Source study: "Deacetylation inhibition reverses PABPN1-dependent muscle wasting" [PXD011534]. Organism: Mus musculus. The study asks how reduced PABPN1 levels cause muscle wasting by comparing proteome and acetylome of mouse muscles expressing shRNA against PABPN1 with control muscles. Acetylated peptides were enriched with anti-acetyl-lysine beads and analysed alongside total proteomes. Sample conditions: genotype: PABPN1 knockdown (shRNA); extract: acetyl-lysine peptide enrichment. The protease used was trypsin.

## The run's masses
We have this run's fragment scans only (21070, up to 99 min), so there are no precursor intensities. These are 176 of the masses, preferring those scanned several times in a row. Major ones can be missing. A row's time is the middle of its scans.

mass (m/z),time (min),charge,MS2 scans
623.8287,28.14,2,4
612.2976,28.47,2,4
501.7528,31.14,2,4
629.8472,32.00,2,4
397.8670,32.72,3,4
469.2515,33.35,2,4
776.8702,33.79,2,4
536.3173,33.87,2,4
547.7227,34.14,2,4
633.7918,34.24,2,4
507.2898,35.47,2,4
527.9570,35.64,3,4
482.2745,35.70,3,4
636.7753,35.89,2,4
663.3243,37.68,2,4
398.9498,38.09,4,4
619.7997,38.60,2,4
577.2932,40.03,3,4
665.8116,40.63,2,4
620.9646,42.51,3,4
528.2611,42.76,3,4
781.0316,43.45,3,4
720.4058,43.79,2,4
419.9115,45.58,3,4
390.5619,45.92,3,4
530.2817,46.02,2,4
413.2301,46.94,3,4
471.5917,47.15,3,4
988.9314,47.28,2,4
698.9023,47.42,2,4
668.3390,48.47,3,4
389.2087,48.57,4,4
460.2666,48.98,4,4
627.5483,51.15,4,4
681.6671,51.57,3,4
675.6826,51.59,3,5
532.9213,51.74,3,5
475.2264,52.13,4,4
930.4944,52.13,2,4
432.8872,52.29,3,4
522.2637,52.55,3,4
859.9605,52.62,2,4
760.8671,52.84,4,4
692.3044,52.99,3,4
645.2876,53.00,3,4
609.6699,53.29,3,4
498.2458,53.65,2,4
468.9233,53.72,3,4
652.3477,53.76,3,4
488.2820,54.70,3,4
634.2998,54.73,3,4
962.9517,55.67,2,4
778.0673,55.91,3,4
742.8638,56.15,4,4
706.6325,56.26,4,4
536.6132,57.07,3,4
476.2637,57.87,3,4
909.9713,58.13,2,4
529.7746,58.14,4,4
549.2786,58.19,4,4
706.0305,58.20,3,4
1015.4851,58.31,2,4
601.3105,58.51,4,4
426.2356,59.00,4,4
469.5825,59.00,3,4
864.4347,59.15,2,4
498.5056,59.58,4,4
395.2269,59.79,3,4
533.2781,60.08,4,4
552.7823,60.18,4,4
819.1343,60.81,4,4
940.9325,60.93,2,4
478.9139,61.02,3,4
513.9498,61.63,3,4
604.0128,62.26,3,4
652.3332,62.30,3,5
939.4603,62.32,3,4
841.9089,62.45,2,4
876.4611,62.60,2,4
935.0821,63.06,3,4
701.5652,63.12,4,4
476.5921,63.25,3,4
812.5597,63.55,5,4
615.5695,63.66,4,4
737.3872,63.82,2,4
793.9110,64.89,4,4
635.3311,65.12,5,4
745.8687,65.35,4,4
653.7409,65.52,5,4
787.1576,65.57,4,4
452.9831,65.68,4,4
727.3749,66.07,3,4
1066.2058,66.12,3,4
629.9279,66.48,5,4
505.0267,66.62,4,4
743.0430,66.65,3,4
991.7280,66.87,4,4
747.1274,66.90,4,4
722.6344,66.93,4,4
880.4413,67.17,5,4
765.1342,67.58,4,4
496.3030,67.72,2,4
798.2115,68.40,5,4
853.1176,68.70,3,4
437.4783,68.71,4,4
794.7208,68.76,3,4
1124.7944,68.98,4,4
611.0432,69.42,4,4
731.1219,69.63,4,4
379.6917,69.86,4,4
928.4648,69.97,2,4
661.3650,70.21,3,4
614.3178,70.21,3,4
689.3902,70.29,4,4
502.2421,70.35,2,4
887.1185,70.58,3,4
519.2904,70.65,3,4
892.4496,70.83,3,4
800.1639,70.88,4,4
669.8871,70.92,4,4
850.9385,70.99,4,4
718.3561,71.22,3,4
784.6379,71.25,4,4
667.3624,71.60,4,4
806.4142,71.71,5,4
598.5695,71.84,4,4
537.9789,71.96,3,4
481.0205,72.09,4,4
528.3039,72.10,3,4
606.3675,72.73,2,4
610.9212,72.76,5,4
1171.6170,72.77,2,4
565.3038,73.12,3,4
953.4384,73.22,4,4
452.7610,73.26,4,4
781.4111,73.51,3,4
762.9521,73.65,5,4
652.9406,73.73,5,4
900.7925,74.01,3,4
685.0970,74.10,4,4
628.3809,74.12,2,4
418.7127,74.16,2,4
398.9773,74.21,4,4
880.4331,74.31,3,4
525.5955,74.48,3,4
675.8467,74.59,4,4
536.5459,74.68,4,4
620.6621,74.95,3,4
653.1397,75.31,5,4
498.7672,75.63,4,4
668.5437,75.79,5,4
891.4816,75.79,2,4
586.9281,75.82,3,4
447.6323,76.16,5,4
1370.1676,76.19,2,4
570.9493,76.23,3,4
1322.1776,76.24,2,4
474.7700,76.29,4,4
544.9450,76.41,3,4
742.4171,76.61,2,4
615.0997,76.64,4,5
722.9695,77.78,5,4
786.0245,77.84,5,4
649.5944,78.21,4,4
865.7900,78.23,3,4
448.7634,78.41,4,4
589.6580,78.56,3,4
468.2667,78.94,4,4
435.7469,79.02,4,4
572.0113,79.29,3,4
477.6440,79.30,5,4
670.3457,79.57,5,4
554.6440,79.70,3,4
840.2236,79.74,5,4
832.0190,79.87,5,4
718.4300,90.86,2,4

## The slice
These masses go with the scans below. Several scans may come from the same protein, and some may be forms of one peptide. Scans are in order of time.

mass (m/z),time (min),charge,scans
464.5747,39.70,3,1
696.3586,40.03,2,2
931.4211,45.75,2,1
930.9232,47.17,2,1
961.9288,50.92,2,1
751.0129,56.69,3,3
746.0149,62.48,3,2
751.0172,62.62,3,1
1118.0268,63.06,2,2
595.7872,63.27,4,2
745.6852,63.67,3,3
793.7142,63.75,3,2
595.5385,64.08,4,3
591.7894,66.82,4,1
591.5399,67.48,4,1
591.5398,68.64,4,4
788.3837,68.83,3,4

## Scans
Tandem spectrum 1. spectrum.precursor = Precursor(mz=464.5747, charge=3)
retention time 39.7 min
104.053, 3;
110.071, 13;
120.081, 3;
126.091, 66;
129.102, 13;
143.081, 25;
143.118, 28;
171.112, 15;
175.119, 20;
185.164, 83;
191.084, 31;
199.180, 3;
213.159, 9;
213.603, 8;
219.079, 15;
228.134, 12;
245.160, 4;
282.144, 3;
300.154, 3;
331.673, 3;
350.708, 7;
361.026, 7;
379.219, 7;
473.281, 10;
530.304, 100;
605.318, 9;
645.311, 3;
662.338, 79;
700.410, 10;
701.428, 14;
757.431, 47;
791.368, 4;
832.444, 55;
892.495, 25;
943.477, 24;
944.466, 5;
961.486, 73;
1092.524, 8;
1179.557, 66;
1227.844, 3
Proposed sequence: VISMEK(+42.01)GGNMKR
Probability: 99%
Matched peaks: 104.053 is immonium M, 126.091 is immonium K(ac)-NH3, 143.118 is immonium K(ac), 175.119 is y_1, 185.164 is a_2, 191.084 is internal-SM-CO, 213.159 is b_2, 219.079 is internal-SM, 228.134 is internal-K(+42.01)G, 282.144 is internal-EK(+42.01)-H2O, 300.154 is internal-EK(+42.01), 331.673 is y_6++, 605.318 is y_5, 645.311 is y_6-NH3, 662.338 is y_6, 832.444 is y_7, 943.477 is y_8-H2O, 944.466 is y_8-NH3, 961.486 is y_8, 1092.524 is y_9, 1179.557 is y_10

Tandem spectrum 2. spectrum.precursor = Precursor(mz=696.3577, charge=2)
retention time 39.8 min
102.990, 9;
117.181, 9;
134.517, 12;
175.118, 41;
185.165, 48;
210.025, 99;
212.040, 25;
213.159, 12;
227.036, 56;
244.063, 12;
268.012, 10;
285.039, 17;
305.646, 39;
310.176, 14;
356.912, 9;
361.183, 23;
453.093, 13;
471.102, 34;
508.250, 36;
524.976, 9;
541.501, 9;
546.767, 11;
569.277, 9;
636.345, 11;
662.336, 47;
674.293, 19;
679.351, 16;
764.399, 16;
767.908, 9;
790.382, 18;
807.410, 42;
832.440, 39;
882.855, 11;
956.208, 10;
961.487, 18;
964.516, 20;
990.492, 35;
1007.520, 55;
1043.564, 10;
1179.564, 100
The same neutral mass as scan 1, in a different charge state and at about the same time. The peaks in common include that scan's b_2, y_1, y_6, y_7, y_8 and y_10.
Proposed sequence: VISMEK(+42.01)GGNMKR
Probability: 98%
Matched peaks: 175.118 is y_1, 185.165 is a_2, 213.159 is b_2, 546.767 is y_9++, 662.336 is y_6, 832.440 is y_7, 961.487 is y_8, 1179.564 is y_10

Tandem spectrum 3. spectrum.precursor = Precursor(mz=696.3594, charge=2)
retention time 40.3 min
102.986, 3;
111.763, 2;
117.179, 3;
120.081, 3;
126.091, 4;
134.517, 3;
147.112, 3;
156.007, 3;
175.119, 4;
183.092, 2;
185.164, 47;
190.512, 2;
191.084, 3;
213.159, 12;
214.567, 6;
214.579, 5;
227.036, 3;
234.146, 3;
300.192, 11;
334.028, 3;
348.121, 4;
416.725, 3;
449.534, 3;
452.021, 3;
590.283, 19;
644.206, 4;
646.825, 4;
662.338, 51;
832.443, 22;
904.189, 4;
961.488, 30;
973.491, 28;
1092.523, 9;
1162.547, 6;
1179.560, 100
The same neutral mass as scan 1, at another charge. Recurring here: that scan's b_2, y_1, y_6, y_7, y_8, y_9 and y_10.
Proposed sequence: VISMEK(+42.01)GGNMKR
Probability: 98%
Matched peaks: 126.091 is immonium K(ac)-NH3, 175.119 is y_1, 185.164 is a_2, 213.159 is b_2, 300.192 is b_3, 348.121 is internal-SME, 416.725 is y_7++, 590.283 is y_10++, 646.825 is y_11++, 662.338 is y_6, 832.443 is y_7, 961.488 is y_8, 1092.523 is y_9, 1179.560 is y_10

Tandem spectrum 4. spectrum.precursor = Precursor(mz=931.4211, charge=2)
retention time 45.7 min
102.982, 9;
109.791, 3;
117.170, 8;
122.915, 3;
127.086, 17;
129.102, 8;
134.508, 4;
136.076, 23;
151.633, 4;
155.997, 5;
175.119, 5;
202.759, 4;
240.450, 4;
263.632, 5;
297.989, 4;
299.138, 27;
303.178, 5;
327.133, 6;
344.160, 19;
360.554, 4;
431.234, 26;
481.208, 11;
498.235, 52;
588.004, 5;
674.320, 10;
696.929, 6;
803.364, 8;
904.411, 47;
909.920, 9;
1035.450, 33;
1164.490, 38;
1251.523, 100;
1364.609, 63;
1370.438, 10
Proposed sequence: YYK(+42.01)LSEMTEQDQQR as its M+1 isotope
Probability: 99%
Matched peaks: 136.076 is immonium Y, 175.119 is y_1, 299.138 is a_2, 303.178 is y_2, 327.133 is b_2, 431.234 is y_3, 674.320 is y_5, 803.364 is y_6, 904.411 is y_7, 1035.450 is y_8, 1164.490 is y_9, 1251.523 is y_10, 1364.609 is y_11

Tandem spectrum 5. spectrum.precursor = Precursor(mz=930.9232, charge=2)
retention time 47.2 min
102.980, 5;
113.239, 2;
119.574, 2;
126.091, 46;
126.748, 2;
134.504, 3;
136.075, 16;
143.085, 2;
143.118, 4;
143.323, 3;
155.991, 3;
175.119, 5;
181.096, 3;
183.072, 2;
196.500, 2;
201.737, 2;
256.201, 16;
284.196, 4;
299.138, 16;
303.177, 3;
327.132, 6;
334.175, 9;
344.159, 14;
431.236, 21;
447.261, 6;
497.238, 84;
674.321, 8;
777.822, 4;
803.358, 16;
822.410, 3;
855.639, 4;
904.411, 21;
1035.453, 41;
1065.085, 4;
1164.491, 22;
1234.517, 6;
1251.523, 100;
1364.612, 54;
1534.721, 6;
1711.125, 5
Proposed sequence: YYK(+42.01)LSEMTEQDQQR
Probability: 99%
Matched peaks: 126.091 is immonium K(ac)-NH3, 136.075 is immonium Y, 143.118 is immonium K(ac), 175.119 is y_1, 256.201 is internal-K(+42.01)L-CO, 284.196 is internal-K(+42.01)L, 299.138 is a_2, 303.177 is y_2, 327.132 is b_2, 334.175 is internal-YK(+42.01), 431.236 is y_3, 447.261 is internal-YK(+42.01)L, 497.238 is b_3, 674.321 is y_5, 803.358 is y_6, 904.411 is y_7, 1035.453 is y_8, 1164.491 is y_9, 1251.523 is y_10, 1364.612 is y_11, 1534.721 is y_12

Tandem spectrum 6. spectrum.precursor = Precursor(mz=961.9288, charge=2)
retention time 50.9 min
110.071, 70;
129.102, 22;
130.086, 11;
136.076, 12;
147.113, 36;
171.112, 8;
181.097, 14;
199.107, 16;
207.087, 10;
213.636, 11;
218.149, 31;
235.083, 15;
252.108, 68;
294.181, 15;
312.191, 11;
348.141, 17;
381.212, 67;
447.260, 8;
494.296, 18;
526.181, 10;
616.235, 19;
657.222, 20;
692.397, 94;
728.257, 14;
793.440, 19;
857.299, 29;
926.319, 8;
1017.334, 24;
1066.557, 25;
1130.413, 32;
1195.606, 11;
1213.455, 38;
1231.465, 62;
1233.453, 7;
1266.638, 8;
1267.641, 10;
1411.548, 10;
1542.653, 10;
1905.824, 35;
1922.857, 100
Proposed sequence: HNNC(+57.02)MAEC(+57.02)LTPTIYAK
Probability: 99%
Matched peaks: 110.071 is immonium H, 129.102 is y_1-H2O, 130.086 is y_1-NH3, 136.076 is immonium Y, 147.113 is y_1, 171.112 is internal-TP-CO, 181.097 is internal-TP-H2O, 199.107 is internal-TP, 218.149 is y_2, 235.083 is b_2-NH3, 252.108 is b_2, 294.181 is internal-LTP-H2O, 312.191 is internal-LTP, 348.141 is b_3-H2O, 381.212 is y_3, 494.296 is y_4, 526.181 is b_4, 616.235 is b_10++, 657.222 is b_5, 692.397 is y_6, 728.257 is b_6, 793.440 is y_7, 857.299 is b_7, 1017.334 is b_8, 1066.557 is y_9, 1130.413 is b_9, 1195.606 is y_10, 1213.455 is b_10-H2O, 1231.465 is b_10, 1266.638 is y_11, 1267.641 is y_11 iso1, 1411.548 is b_12-H2O, 1542.653 is b_13, 1922.857 is precursor

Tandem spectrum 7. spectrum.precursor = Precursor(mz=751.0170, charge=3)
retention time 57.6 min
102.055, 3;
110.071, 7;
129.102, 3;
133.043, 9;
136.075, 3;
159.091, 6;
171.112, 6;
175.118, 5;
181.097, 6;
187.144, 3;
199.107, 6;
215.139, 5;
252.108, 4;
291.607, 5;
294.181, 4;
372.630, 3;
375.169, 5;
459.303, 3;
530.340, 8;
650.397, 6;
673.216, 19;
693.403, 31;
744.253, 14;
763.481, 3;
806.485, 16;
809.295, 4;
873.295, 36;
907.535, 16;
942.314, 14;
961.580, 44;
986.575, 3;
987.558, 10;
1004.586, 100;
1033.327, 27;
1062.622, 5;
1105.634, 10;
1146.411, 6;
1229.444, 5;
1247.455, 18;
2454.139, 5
Proposed sequence: HNNC(+57.02)M(+15.99)AEC(+57.02)LTPTIYAK(+43.01)LR
Probability: 90%
Matched peaks: 102.055 is immonium E, 110.071 is immonium H, 133.043 is immonium C(cam), 136.075 is immonium Y, 171.112 is internal-TP-CO, 175.118 is y_1, 181.097 is internal-TP-H2O, 187.144 is internal-LT-CO, 199.107 is internal-TP, 215.139 is internal-LT, 252.108 is b_2, 372.630 is b_6++, 375.169 is internal-C(+57.02)LT, 459.303 is y_3, 530.340 is y_4, 673.216 is b_5, 693.403 is y_5, 744.253 is b_6, 806.485 is y_6, 809.295 is b_7-CH4SO, 873.295 is b_7, 907.535 is y_7, 986.575 is y_8-H2O, 987.558 is y_8-NH3, 1004.586 is y_8, 1033.327 is b_8, 1105.634 is y_9, 1146.411 is b_9, 1229.444 is b_10-H2O, 1247.455 is b_10

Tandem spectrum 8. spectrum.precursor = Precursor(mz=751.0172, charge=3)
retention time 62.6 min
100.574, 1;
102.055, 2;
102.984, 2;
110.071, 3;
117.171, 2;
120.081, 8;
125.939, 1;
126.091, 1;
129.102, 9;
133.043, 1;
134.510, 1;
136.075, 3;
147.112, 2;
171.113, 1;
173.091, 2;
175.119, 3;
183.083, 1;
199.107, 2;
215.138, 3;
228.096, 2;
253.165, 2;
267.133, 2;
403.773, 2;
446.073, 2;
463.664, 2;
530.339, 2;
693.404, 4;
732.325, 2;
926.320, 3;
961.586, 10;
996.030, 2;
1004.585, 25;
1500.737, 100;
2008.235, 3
Proposed sequence: HNNC(+57.02)M(+15.99)AEC(+57.02)LTPTIYAK(+43.01)LR
Probability: 35%
Matched peaks: 102.055 is immonium E, 110.071 is immonium H, 133.043 is immonium C(cam), 136.075 is immonium Y, 175.119 is y_1, 530.339 is y_4, 693.404 is y_5, 1004.585 is y_8

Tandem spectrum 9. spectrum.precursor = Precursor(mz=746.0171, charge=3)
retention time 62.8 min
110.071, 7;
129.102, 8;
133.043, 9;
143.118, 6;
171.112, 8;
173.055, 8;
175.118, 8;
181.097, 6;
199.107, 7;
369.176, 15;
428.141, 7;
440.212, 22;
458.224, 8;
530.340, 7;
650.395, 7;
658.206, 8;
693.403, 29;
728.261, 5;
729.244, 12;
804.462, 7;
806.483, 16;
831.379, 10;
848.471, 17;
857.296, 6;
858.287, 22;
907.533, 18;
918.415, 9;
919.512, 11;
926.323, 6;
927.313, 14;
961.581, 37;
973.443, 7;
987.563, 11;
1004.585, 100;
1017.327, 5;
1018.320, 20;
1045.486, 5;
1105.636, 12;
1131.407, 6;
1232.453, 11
Proposed sequence: HN(+0.98)NC(+57.02)MAEC(+57.02)LTPTIYAK(+42.01)LR as its M+1 isotope
Probability: 20%
Other contenders: HNN(+0.98)C(+57.02)MAEC(+57.02)LTPTIYAK(+42.01)LR as its M+1 isotope, 20%
Matched peaks, assuming the first: 110.071 is immonium H, 133.043 is immonium C(cam), 143.118 is immonium K(ac), 175.118 is y_1, 658.206 is b_5, 729.244 is b_6, 858.287 is b_7, 1018.320 is b_8, 1131.407 is b_9, 1232.453 is b_10

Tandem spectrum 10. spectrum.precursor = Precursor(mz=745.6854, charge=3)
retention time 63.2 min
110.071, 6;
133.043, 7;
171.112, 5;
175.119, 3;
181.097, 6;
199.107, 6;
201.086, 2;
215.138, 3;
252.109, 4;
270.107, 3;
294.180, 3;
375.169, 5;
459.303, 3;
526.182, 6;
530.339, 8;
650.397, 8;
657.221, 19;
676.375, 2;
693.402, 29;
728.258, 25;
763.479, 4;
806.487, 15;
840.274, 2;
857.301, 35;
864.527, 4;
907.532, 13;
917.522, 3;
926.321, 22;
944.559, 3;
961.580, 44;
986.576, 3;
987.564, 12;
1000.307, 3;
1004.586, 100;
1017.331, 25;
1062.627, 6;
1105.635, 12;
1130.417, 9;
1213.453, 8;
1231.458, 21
Against scan 7, this peptide measures about 15.99 Da lighter. Recurring here: scan 7's y_1, y_3, y_4, y_5, y_6, y_7, y_8 and y_9. Moved by the same mass: that scan's b_5 to 657.221, b_6 to 728.258, b_7 to 857.301, b_8 to 1017.331, b_9 to 1130.417.
Proposed sequence: HNNC(+57.02)MAEC(+57.02)LTPTIYAK(+43.01)LR
Probability: 90%
Matched peaks: 110.071 is immonium H, 133.043 is immonium C(cam), 171.112 is internal-TP-CO, 175.119 is y_1, 181.097 is internal-TP-H2O, 199.107 is internal-TP, 201.086 is internal-AE, 215.138 is internal-LT, 252.109 is b_2, 375.169 is internal-C(+57.02)LT, 459.303 is y_3, 526.182 is b_4, 530.339 is y_4, 657.221 is b_5, 676.375 is y_5-NH3, 693.402 is y_5, 728.258 is b_6, 806.487 is y_6, 840.274 is b_7-NH3, 857.301 is b_7, 907.532 is y_7, 986.576 is y_8-H2O, 987.564 is y_8-NH3, 1000.307 is b_8-NH3, 1004.586 is y_8, 1017.331 is b_8, 1105.635 is y_9, 1130.417 is b_9, 1213.453 is b_10-H2O, 1231.458 is b_10

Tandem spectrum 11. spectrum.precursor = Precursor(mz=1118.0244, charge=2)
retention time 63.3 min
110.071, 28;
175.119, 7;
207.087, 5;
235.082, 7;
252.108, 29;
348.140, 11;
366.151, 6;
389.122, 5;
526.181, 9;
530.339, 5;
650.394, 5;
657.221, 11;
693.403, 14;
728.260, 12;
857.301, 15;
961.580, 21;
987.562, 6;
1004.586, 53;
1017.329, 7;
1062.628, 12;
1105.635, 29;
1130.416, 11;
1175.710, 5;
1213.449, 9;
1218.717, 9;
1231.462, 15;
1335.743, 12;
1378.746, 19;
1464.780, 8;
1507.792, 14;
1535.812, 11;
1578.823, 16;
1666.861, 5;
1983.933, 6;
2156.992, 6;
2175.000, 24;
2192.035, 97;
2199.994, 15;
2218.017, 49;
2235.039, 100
Same neutral mass as scan 10, in a different charge state and at about the same time. Recurring here: scan 10's b_8, b_9, b_10, y_1, y_4, y_5, y_8 and y_9.
Proposed sequence: HNNC(+57.02)MAEC(+57.02)LTPTIYAK(+43.01)LR
Probability: 90%
Matched peaks: 110.071 is immonium H, 175.119 is y_1, 235.082 is b_2-NH3, 252.108 is b_2, 348.140 is b_3-H2O, 366.151 is b_3, 389.122 is internal-NNC(+57.02), 526.181 is b_4, 530.339 is y_4, 657.221 is b_5, 693.403 is y_5, 728.260 is b_6, 857.301 is b_7, 987.562 is y_8-NH3, 1004.586 is y_8, 1017.329 is b_8, 1105.635 is y_9, 1130.416 is b_9, 1213.449 is b_10-H2O, 1218.717 is y_10, 1231.462 is b_10, 1378.746 is y_11, 1507.792 is y_12, 1578.823 is y_13, 1983.933 is y_16, 2235.039 is precursor

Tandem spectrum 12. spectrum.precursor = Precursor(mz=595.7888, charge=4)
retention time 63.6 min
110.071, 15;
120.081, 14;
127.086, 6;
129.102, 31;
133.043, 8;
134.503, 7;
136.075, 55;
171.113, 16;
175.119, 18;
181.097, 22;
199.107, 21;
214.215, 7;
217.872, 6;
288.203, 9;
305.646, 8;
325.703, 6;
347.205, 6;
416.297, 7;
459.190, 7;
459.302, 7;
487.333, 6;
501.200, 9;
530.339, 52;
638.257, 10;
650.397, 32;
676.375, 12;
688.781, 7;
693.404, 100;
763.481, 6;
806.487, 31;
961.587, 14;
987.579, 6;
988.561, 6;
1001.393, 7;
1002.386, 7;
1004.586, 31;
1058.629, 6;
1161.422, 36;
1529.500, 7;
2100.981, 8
Proposed sequence: K(+42.01)HNNC(+57.02)M(+15.99)AEC(+57.02)LTPTIYAKLR as its M+2 isotope
Probability: 65%
Other contenders: K(+42.01)HNN(+0.98)C(+57.02)M(+15.99)AEC(+57.02)LTPTIYAKLR as its M+1 isotope, 10%; K(+42.01)HN(+0.98)NC(+57.02)M(+15.99)AEC(+57.02)LTPTIYAKLR as its M+1 isotope, 10%; K(+42.01)HNNC(+57.02)MAEC(+57.02)LTP(+15.99)TIYAKLR as its M+2 isotope, 5%
Matched peaks, assuming the first: 110.071 is immonium H, 133.043 is immonium C(cam), 136.075 is immonium Y, 175.119 is y_1, 288.203 is y_2, 325.703 is y_5++, 416.297 is y_3, 487.333 is y_4, 650.397 is y_5, 763.481 is y_6, 961.587 is y_8

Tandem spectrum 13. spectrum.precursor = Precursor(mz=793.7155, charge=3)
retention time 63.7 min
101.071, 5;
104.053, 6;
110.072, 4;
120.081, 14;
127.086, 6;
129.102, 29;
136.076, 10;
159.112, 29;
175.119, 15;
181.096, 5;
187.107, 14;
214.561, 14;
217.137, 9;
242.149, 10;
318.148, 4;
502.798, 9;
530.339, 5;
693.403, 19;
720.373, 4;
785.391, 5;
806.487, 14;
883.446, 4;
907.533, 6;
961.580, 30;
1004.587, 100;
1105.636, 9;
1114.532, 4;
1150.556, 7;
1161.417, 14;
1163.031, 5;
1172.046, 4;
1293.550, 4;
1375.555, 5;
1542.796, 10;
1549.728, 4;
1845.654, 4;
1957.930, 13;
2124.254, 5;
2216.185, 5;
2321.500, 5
Proposed sequence: KHNNC(+57.02)M(+15.99)AEC(+57.02)LTPTIYAK(+43.01)LR
Probability: 40%
Matched peaks: 104.053 is immonium M, 110.072 is immonium H, 136.076 is immonium Y, 175.119 is y_1, 502.798 is y_8++, 530.339 is y_4, 693.403 is y_5, 806.487 is y_6, 907.533 is y_7, 1004.587 is y_8, 1105.636 is y_9, 1161.417 is b_9, 1375.555 is b_11

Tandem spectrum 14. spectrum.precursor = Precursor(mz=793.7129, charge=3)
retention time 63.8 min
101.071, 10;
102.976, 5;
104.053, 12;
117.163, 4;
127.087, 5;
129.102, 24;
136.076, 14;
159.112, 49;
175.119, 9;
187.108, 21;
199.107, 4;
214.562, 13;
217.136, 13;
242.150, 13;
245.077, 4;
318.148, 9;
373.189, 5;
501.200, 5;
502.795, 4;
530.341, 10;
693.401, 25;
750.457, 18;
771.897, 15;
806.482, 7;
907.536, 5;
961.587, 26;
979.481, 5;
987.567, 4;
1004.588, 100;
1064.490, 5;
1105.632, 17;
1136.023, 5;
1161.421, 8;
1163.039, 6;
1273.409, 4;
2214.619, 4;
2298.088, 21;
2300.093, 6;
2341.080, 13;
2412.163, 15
Against scan 7, this peptide measures about 128.09 Da heavier. Shared peaks include scan 7's y_1, y_4, y_5, y_6, y_7, y_8 and y_9. Shifted by that mass: scan 7's b_8 to 1161.421 (b_9 here).
Proposed sequence: KHNNC(+57.02)M(+15.99)AEC(+57.02)LTPTIYAK(+43.01)LR
Probability: 85%
Matched peaks: 104.053 is immonium M, 136.076 is immonium Y, 175.119 is y_1, 199.107 is internal-TP, 501.200 is b_8++, 502.795 is y_8++, 530.341 is y_4, 693.401 is y_5, 806.482 is y_6, 907.536 is y_7, 987.567 is y_8-NH3, 1004.588 is y_8, 1105.632 is y_9, 1161.421 is b_9

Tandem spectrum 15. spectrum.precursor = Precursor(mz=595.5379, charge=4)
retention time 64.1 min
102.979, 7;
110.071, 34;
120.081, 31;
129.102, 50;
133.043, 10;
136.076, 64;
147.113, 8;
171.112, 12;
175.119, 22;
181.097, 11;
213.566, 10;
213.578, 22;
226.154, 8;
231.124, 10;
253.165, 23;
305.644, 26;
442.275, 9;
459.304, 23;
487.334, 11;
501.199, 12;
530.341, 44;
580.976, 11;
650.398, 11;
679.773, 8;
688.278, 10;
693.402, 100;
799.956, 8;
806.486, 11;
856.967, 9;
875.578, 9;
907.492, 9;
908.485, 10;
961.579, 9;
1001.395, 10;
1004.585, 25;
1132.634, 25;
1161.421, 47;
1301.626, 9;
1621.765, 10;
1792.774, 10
Proposed sequence: KHNNC(+57.02)M(+15.99)AEC(+57.02)LTPTIYAK(+43.01)LR
Probability: 40%
Matched peaks: 110.071 is immonium H, 133.043 is immonium C(cam), 136.076 is immonium Y, 175.119 is y_1, 442.275 is y_3-NH3, 459.304 is y_3, 501.199 is b_8++, 530.341 is y_4, 679.773 is b_11-NH3++, 688.278 is b_11++, 693.402 is y_5, 806.486 is y_6, 1001.395 is b_8, 1004.585 is y_8, 1161.421 is b_9

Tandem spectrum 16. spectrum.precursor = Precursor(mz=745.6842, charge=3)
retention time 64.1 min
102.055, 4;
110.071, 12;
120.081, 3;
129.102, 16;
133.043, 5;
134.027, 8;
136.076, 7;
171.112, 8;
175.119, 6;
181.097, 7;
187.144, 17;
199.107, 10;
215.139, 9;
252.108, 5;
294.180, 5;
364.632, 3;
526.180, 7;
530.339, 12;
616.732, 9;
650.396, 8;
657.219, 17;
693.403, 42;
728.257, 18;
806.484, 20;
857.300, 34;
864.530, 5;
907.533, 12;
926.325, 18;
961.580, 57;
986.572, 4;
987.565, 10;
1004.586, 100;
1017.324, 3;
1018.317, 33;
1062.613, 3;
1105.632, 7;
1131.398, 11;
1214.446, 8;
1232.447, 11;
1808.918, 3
The same neutral mass as scan 11, in a different charge state. The peaks in common include scan 11's b_6, b_7, b_8, y_1, y_4, y_5, y_8 and y_9.
Proposed sequence: HNNC(+57.02)MAEC(+57.02)LTPTIYAK(+43.01)LR
Probability: 90%
Matched peaks: 102.055 is immonium E, 110.071 is immonium H, 133.043 is immonium C(cam), 136.076 is immonium Y, 171.112 is internal-TP-CO, 175.119 is y_1, 181.097 is internal-TP-H2O, 187.144 is internal-LT-CO, 199.107 is internal-TP, 215.139 is internal-LT, 252.108 is b_2, 364.632 is b_6++, 526.180 is b_4, 530.339 is y_4, 657.219 is b_5, 693.403 is y_5, 728.257 is b_6, 806.484 is y_6, 857.300 is b_7, 907.533 is y_7, 986.572 is y_8-H2O, 987.565 is y_8-NH3, 1004.586 is y_8, 1017.324 is b_8, 1105.632 is y_9

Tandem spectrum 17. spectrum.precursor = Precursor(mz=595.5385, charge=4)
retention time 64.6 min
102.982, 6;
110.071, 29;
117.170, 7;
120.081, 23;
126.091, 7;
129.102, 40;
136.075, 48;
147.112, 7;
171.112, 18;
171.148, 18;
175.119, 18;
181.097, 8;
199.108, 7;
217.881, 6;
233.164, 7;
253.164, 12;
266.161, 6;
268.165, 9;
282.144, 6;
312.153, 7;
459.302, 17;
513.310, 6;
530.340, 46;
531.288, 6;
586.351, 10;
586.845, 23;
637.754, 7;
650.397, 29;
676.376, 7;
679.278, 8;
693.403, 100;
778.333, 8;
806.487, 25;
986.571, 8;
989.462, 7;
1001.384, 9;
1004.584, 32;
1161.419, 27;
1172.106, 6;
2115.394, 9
The same neutral mass as scan 14, in a different charge state. Recurring here: that scan's b_9, y_1, y_4, y_5, y_6 and y_8.
Proposed sequence: KHNNC(+57.02)M(+15.99)AEC(+57.02)LTPTIYAK(+43.01)LR
Probability: 90%
Matched peaks: 110.071 is immonium H, 136.075 is immonium Y, 171.112 is internal-TP-CO, 175.119 is y_1, 181.097 is internal-TP-H2O, 199.108 is internal-TP, 266.161 is b_2, 459.302 is y_3, 513.310 is y_4-NH3, 530.340 is y_4, 637.754 is b_10++, 676.376 is y_5-NH3, 679.278 is b_11-H2O++, 693.403 is y_5, 806.487 is y_6, 986.571 is y_8-H2O, 1001.384 is b_8, 1004.584 is y_8, 1161.419 is b_9

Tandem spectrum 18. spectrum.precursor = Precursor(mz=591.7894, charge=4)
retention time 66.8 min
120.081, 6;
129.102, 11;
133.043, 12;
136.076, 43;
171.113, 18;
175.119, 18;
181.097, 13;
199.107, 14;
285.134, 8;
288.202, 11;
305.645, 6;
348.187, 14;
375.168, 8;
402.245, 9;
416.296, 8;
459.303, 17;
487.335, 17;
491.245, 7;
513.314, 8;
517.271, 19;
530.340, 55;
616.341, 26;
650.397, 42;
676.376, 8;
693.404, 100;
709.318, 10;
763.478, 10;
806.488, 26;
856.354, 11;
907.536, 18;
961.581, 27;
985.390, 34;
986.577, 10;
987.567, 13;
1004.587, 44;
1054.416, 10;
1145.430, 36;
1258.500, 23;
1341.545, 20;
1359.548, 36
Proposed sequence: K(+42.01)HNNC(+57.02)MAEC(+57.02)LTPTIYAKLR as its M+2 isotope
Probability: 75%
Matched peaks: 133.043 is immonium C(cam), 136.076 is immonium Y, 175.119 is y_1, 288.202 is y_2, 375.168 is internal-C(+57.02)LT, 416.296 is y_3, 487.335 is y_4, 650.397 is y_5, 763.478 is y_6, 961.581 is y_8

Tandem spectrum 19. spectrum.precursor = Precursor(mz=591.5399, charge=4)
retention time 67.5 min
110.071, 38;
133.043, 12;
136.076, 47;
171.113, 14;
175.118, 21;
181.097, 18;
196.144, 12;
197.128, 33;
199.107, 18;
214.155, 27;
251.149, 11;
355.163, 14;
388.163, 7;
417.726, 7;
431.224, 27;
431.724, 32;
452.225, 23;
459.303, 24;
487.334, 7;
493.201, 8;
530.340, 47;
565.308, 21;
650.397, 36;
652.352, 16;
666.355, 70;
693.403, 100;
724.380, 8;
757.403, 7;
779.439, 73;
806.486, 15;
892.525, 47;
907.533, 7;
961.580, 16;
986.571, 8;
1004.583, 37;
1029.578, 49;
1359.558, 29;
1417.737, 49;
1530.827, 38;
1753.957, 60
Proposed sequence: KHNNC(+57.02)MAEC(+57.02)LTPTIYAK(+43.01)LR
Probability: 40%
Matched peaks: 110.071 is immonium H, 133.043 is immonium C(cam), 136.076 is immonium Y, 175.118 is y_1, 459.303 is y_3, 493.201 is b_8++, 530.340 is y_4, 693.403 is y_5, 806.486 is y_6, 907.533 is y_7, 986.571 is y_8-H2O, 1004.583 is y_8, 1359.558 is b_11

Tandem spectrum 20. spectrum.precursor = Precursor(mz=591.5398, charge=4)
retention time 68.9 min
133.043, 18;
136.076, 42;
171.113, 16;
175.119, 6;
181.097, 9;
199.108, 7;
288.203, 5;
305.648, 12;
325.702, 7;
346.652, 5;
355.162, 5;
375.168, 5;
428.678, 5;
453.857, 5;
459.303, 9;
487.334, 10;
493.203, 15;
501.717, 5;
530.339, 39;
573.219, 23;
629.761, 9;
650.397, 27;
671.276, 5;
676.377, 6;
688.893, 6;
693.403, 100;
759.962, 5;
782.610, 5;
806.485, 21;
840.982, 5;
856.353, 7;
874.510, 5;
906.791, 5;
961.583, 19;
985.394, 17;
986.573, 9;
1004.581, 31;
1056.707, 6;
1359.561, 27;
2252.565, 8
Against scan 14, the neutral mass is about 15.99 Da lighter. The peaks in common include that scan's y_1, y_4, y_5, y_6 and y_8. Moved by the same mass, divided by the ion's charge: scan 14's b_8++ to 493.203.
Proposed sequence: KHNNC(+57.02)MAEC(+57.02)LTPTIYAK(+43.01)LR
Probability: 90%
Matched peaks: 133.043 is immonium C(cam), 136.076 is immonium Y, 171.113 is internal-TP-CO, 175.119 is y_1, 181.097 is internal-TP-H2O, 199.108 is internal-TP, 288.203 is y_2, 375.168 is internal-C(+57.02)LT, 428.678 is b_7++, 453.857 is b_11+++, 459.303 is y_3, 493.203 is b_8++, 530.339 is y_4, 573.219 is b_9++, 629.761 is b_10++, 671.276 is b_11-H2O++, 676.377 is y_5-NH3, 693.403 is y_5, 806.485 is y_6, 856.353 is b_7, 985.394 is b_8, 986.573 is y_8-H2O, 1004.581 is y_8, 1359.561 is b_11

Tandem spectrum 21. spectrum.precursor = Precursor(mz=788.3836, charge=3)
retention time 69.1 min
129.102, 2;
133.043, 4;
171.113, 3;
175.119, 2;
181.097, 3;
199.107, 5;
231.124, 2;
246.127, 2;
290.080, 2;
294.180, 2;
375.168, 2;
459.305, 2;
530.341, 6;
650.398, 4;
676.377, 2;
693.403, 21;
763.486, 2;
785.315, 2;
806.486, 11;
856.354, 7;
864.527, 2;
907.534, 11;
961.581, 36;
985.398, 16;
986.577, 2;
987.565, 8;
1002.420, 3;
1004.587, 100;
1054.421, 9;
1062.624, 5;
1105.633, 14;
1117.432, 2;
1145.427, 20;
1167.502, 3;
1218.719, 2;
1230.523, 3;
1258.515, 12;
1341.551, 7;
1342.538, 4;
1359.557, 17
Same neutral mass as scan 20, in a different charge state and at about the same time. The peaks in common include scan 20's b_8, b_11, y_1, y_3, y_4, y_5, y_6 and y_8.
Proposed sequence: KHNNC(+57.02)MAEC(+57.02)LTPTIYAK(+43.01)LR
Probability: 90%
Matched peaks: 133.043 is immonium C(cam), 171.113 is internal-TP-CO, 175.119 is y_1, 181.097 is internal-TP-H2O, 199.107 is internal-TP, 290.080 is internal-EC(+57.02), 375.168 is internal-C(+57.02)LT, 459.305 is y_3, 530.341 is y_4, 676.377 is y_5-NH3, 693.403 is y_5, 785.315 is b_6, 806.486 is y_6, 856.354 is b_7, 907.534 is y_7, 985.398 is b_8, 986.577 is y_8-H2O, 987.565 is y_8-NH3, 1004.587 is y_8, 1105.633 is y_9, 1117.432 is a_9, 1145.427 is b_9, 1218.719 is y_10, 1230.523 is a_10, 1258.515 is b_10, 1341.551 is b_11-H2O, 1342.538 is b_11-NH3, 1359.557 is b_11

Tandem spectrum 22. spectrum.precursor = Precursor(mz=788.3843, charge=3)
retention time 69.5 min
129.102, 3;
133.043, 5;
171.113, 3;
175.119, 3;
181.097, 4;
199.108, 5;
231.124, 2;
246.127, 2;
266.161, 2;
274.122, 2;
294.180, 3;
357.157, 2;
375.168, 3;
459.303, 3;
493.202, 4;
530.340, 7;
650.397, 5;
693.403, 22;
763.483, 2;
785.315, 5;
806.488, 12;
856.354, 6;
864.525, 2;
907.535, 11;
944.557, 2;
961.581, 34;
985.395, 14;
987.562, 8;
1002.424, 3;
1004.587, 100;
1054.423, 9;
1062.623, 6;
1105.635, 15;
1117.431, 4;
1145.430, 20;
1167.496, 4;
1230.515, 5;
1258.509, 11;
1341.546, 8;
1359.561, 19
Same neutral mass as scan 20, in a different charge state. Recurring here: that scan's b_8++, b_11, y_1, y_3, y_4, y_5, y_6 and y_8.
Proposed sequence: KHNNC(+57.02)MAEC(+57.02)LTPTIYAK(+43.01)LR
Probability: 90%
Matched peaks: 133.043 is immonium C(cam), 171.113 is internal-TP-CO, 175.119 is y_1, 181.097 is internal-TP-H2O, 199.108 is internal-TP, 246.127 is internal-C(+57.02)L-CO, 266.161 is b_2, 274.122 is internal-C(+57.02)L, 357.157 is internal-C(+57.02)LT-H2O, 375.168 is internal-C(+57.02)LT, 459.303 is y_3, 493.202 is b_8++, 530.340 is y_4, 693.403 is y_5, 785.315 is b_6, 806.488 is y_6, 856.354 is b_7, 907.535 is y_7, 985.395 is b_8, 987.562 is y_8-NH3, 1004.587 is y_8, 1105.635 is y_9, 1117.431 is a_9, 1145.430 is b_9, 1230.515 is a_10, 1258.509 is b_10, 1341.546 is b_11-H2O, 1359.561 is b_11

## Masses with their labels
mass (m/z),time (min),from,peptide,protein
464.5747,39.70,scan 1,VISMEK(+42.01)GGNMKR,Ckmt2 (or a close relative)
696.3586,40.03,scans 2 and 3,VISMEK(+42.01)GGNMKR,Ckmt2 (or a close relative)
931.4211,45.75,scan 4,YYK(+42.01)LSEMTEQDQQR as its M+1 isotope,Ckmt2
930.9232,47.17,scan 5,YYK(+42.01)LSEMTEQDQQR,Ckmt2
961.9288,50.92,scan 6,HNNC(+57.02)MAEC(+57.02)LTPTIYAK,Ckmt2
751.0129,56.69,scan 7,HNNC(+57.02)M(+15.99)AEC(+57.02)LTPTIYAK(+43.01)LR,Ckmt2
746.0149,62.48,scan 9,HN(+0.98)NC(+57.02)MAEC(+57.02)LTPTIYAK(+42.01)LR as its M+1 isotope (only a guess),"Ckmt2, if the peptide is right"
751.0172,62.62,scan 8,HNNC(+57.02)M(+15.99)AEC(+57.02)LTPTIYAK(+43.01)LR (only a guess),"Ckmt2, if the peptide is right"
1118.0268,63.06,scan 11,HNNC(+57.02)MAEC(+57.02)LTPTIYAK(+43.01)LR,Ckmt2
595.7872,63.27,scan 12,K(+42.01)HNNC(+57.02)M(+15.99)AEC(+57.02)LTPTIYAKLR as its M+2 isotope (modification uncertain),Ckmt2
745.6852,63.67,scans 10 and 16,HNNC(+57.02)MAEC(+57.02)LTPTIYAK(+43.01)LR,Ckmt2
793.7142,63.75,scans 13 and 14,KHNNC(+57.02)M(+15.99)AEC(+57.02)LTPTIYAK(+43.01)LR,Ckmt2
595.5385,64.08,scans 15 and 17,KHNNC(+57.02)M(+15.99)AEC(+57.02)LTPTIYAK(+43.01)LR,Ckmt2
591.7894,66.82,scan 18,K(+42.01)HNNC(+57.02)MAEC(+57.02)LTPTIYAKLR as its M+2 isotope (uncertain),"Ckmt2, if the peptide is right"
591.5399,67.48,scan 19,KHNNC(+57.02)MAEC(+57.02)LTPTIYAK(+43.01)LR (only a guess),"Ckmt2, if the peptide is right"
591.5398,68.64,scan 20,KHNNC(+57.02)MAEC(+57.02)LTPTIYAK(+43.01)LR,Ckmt2
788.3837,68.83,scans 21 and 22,KHNNC(+57.02)MAEC(+57.02)LTPTIYAK(+43.01)LR,Ckmt2

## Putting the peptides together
- Scans 1, 2, 3, 4, 5, 6, 7, 10, 11, 12, 14, 16, 17, 20, 21 and 22: 5 peptides of Creatine kinase S-type, mitochondrial (Ckmt2, Q6P8J7). These scans cover residues 59-77, 207-220 and 271-282 of its 419 residues. 1 of the peptides could also come from a close relative. Scans 8, 9, 13, 15, 18 and 19 may belong here too.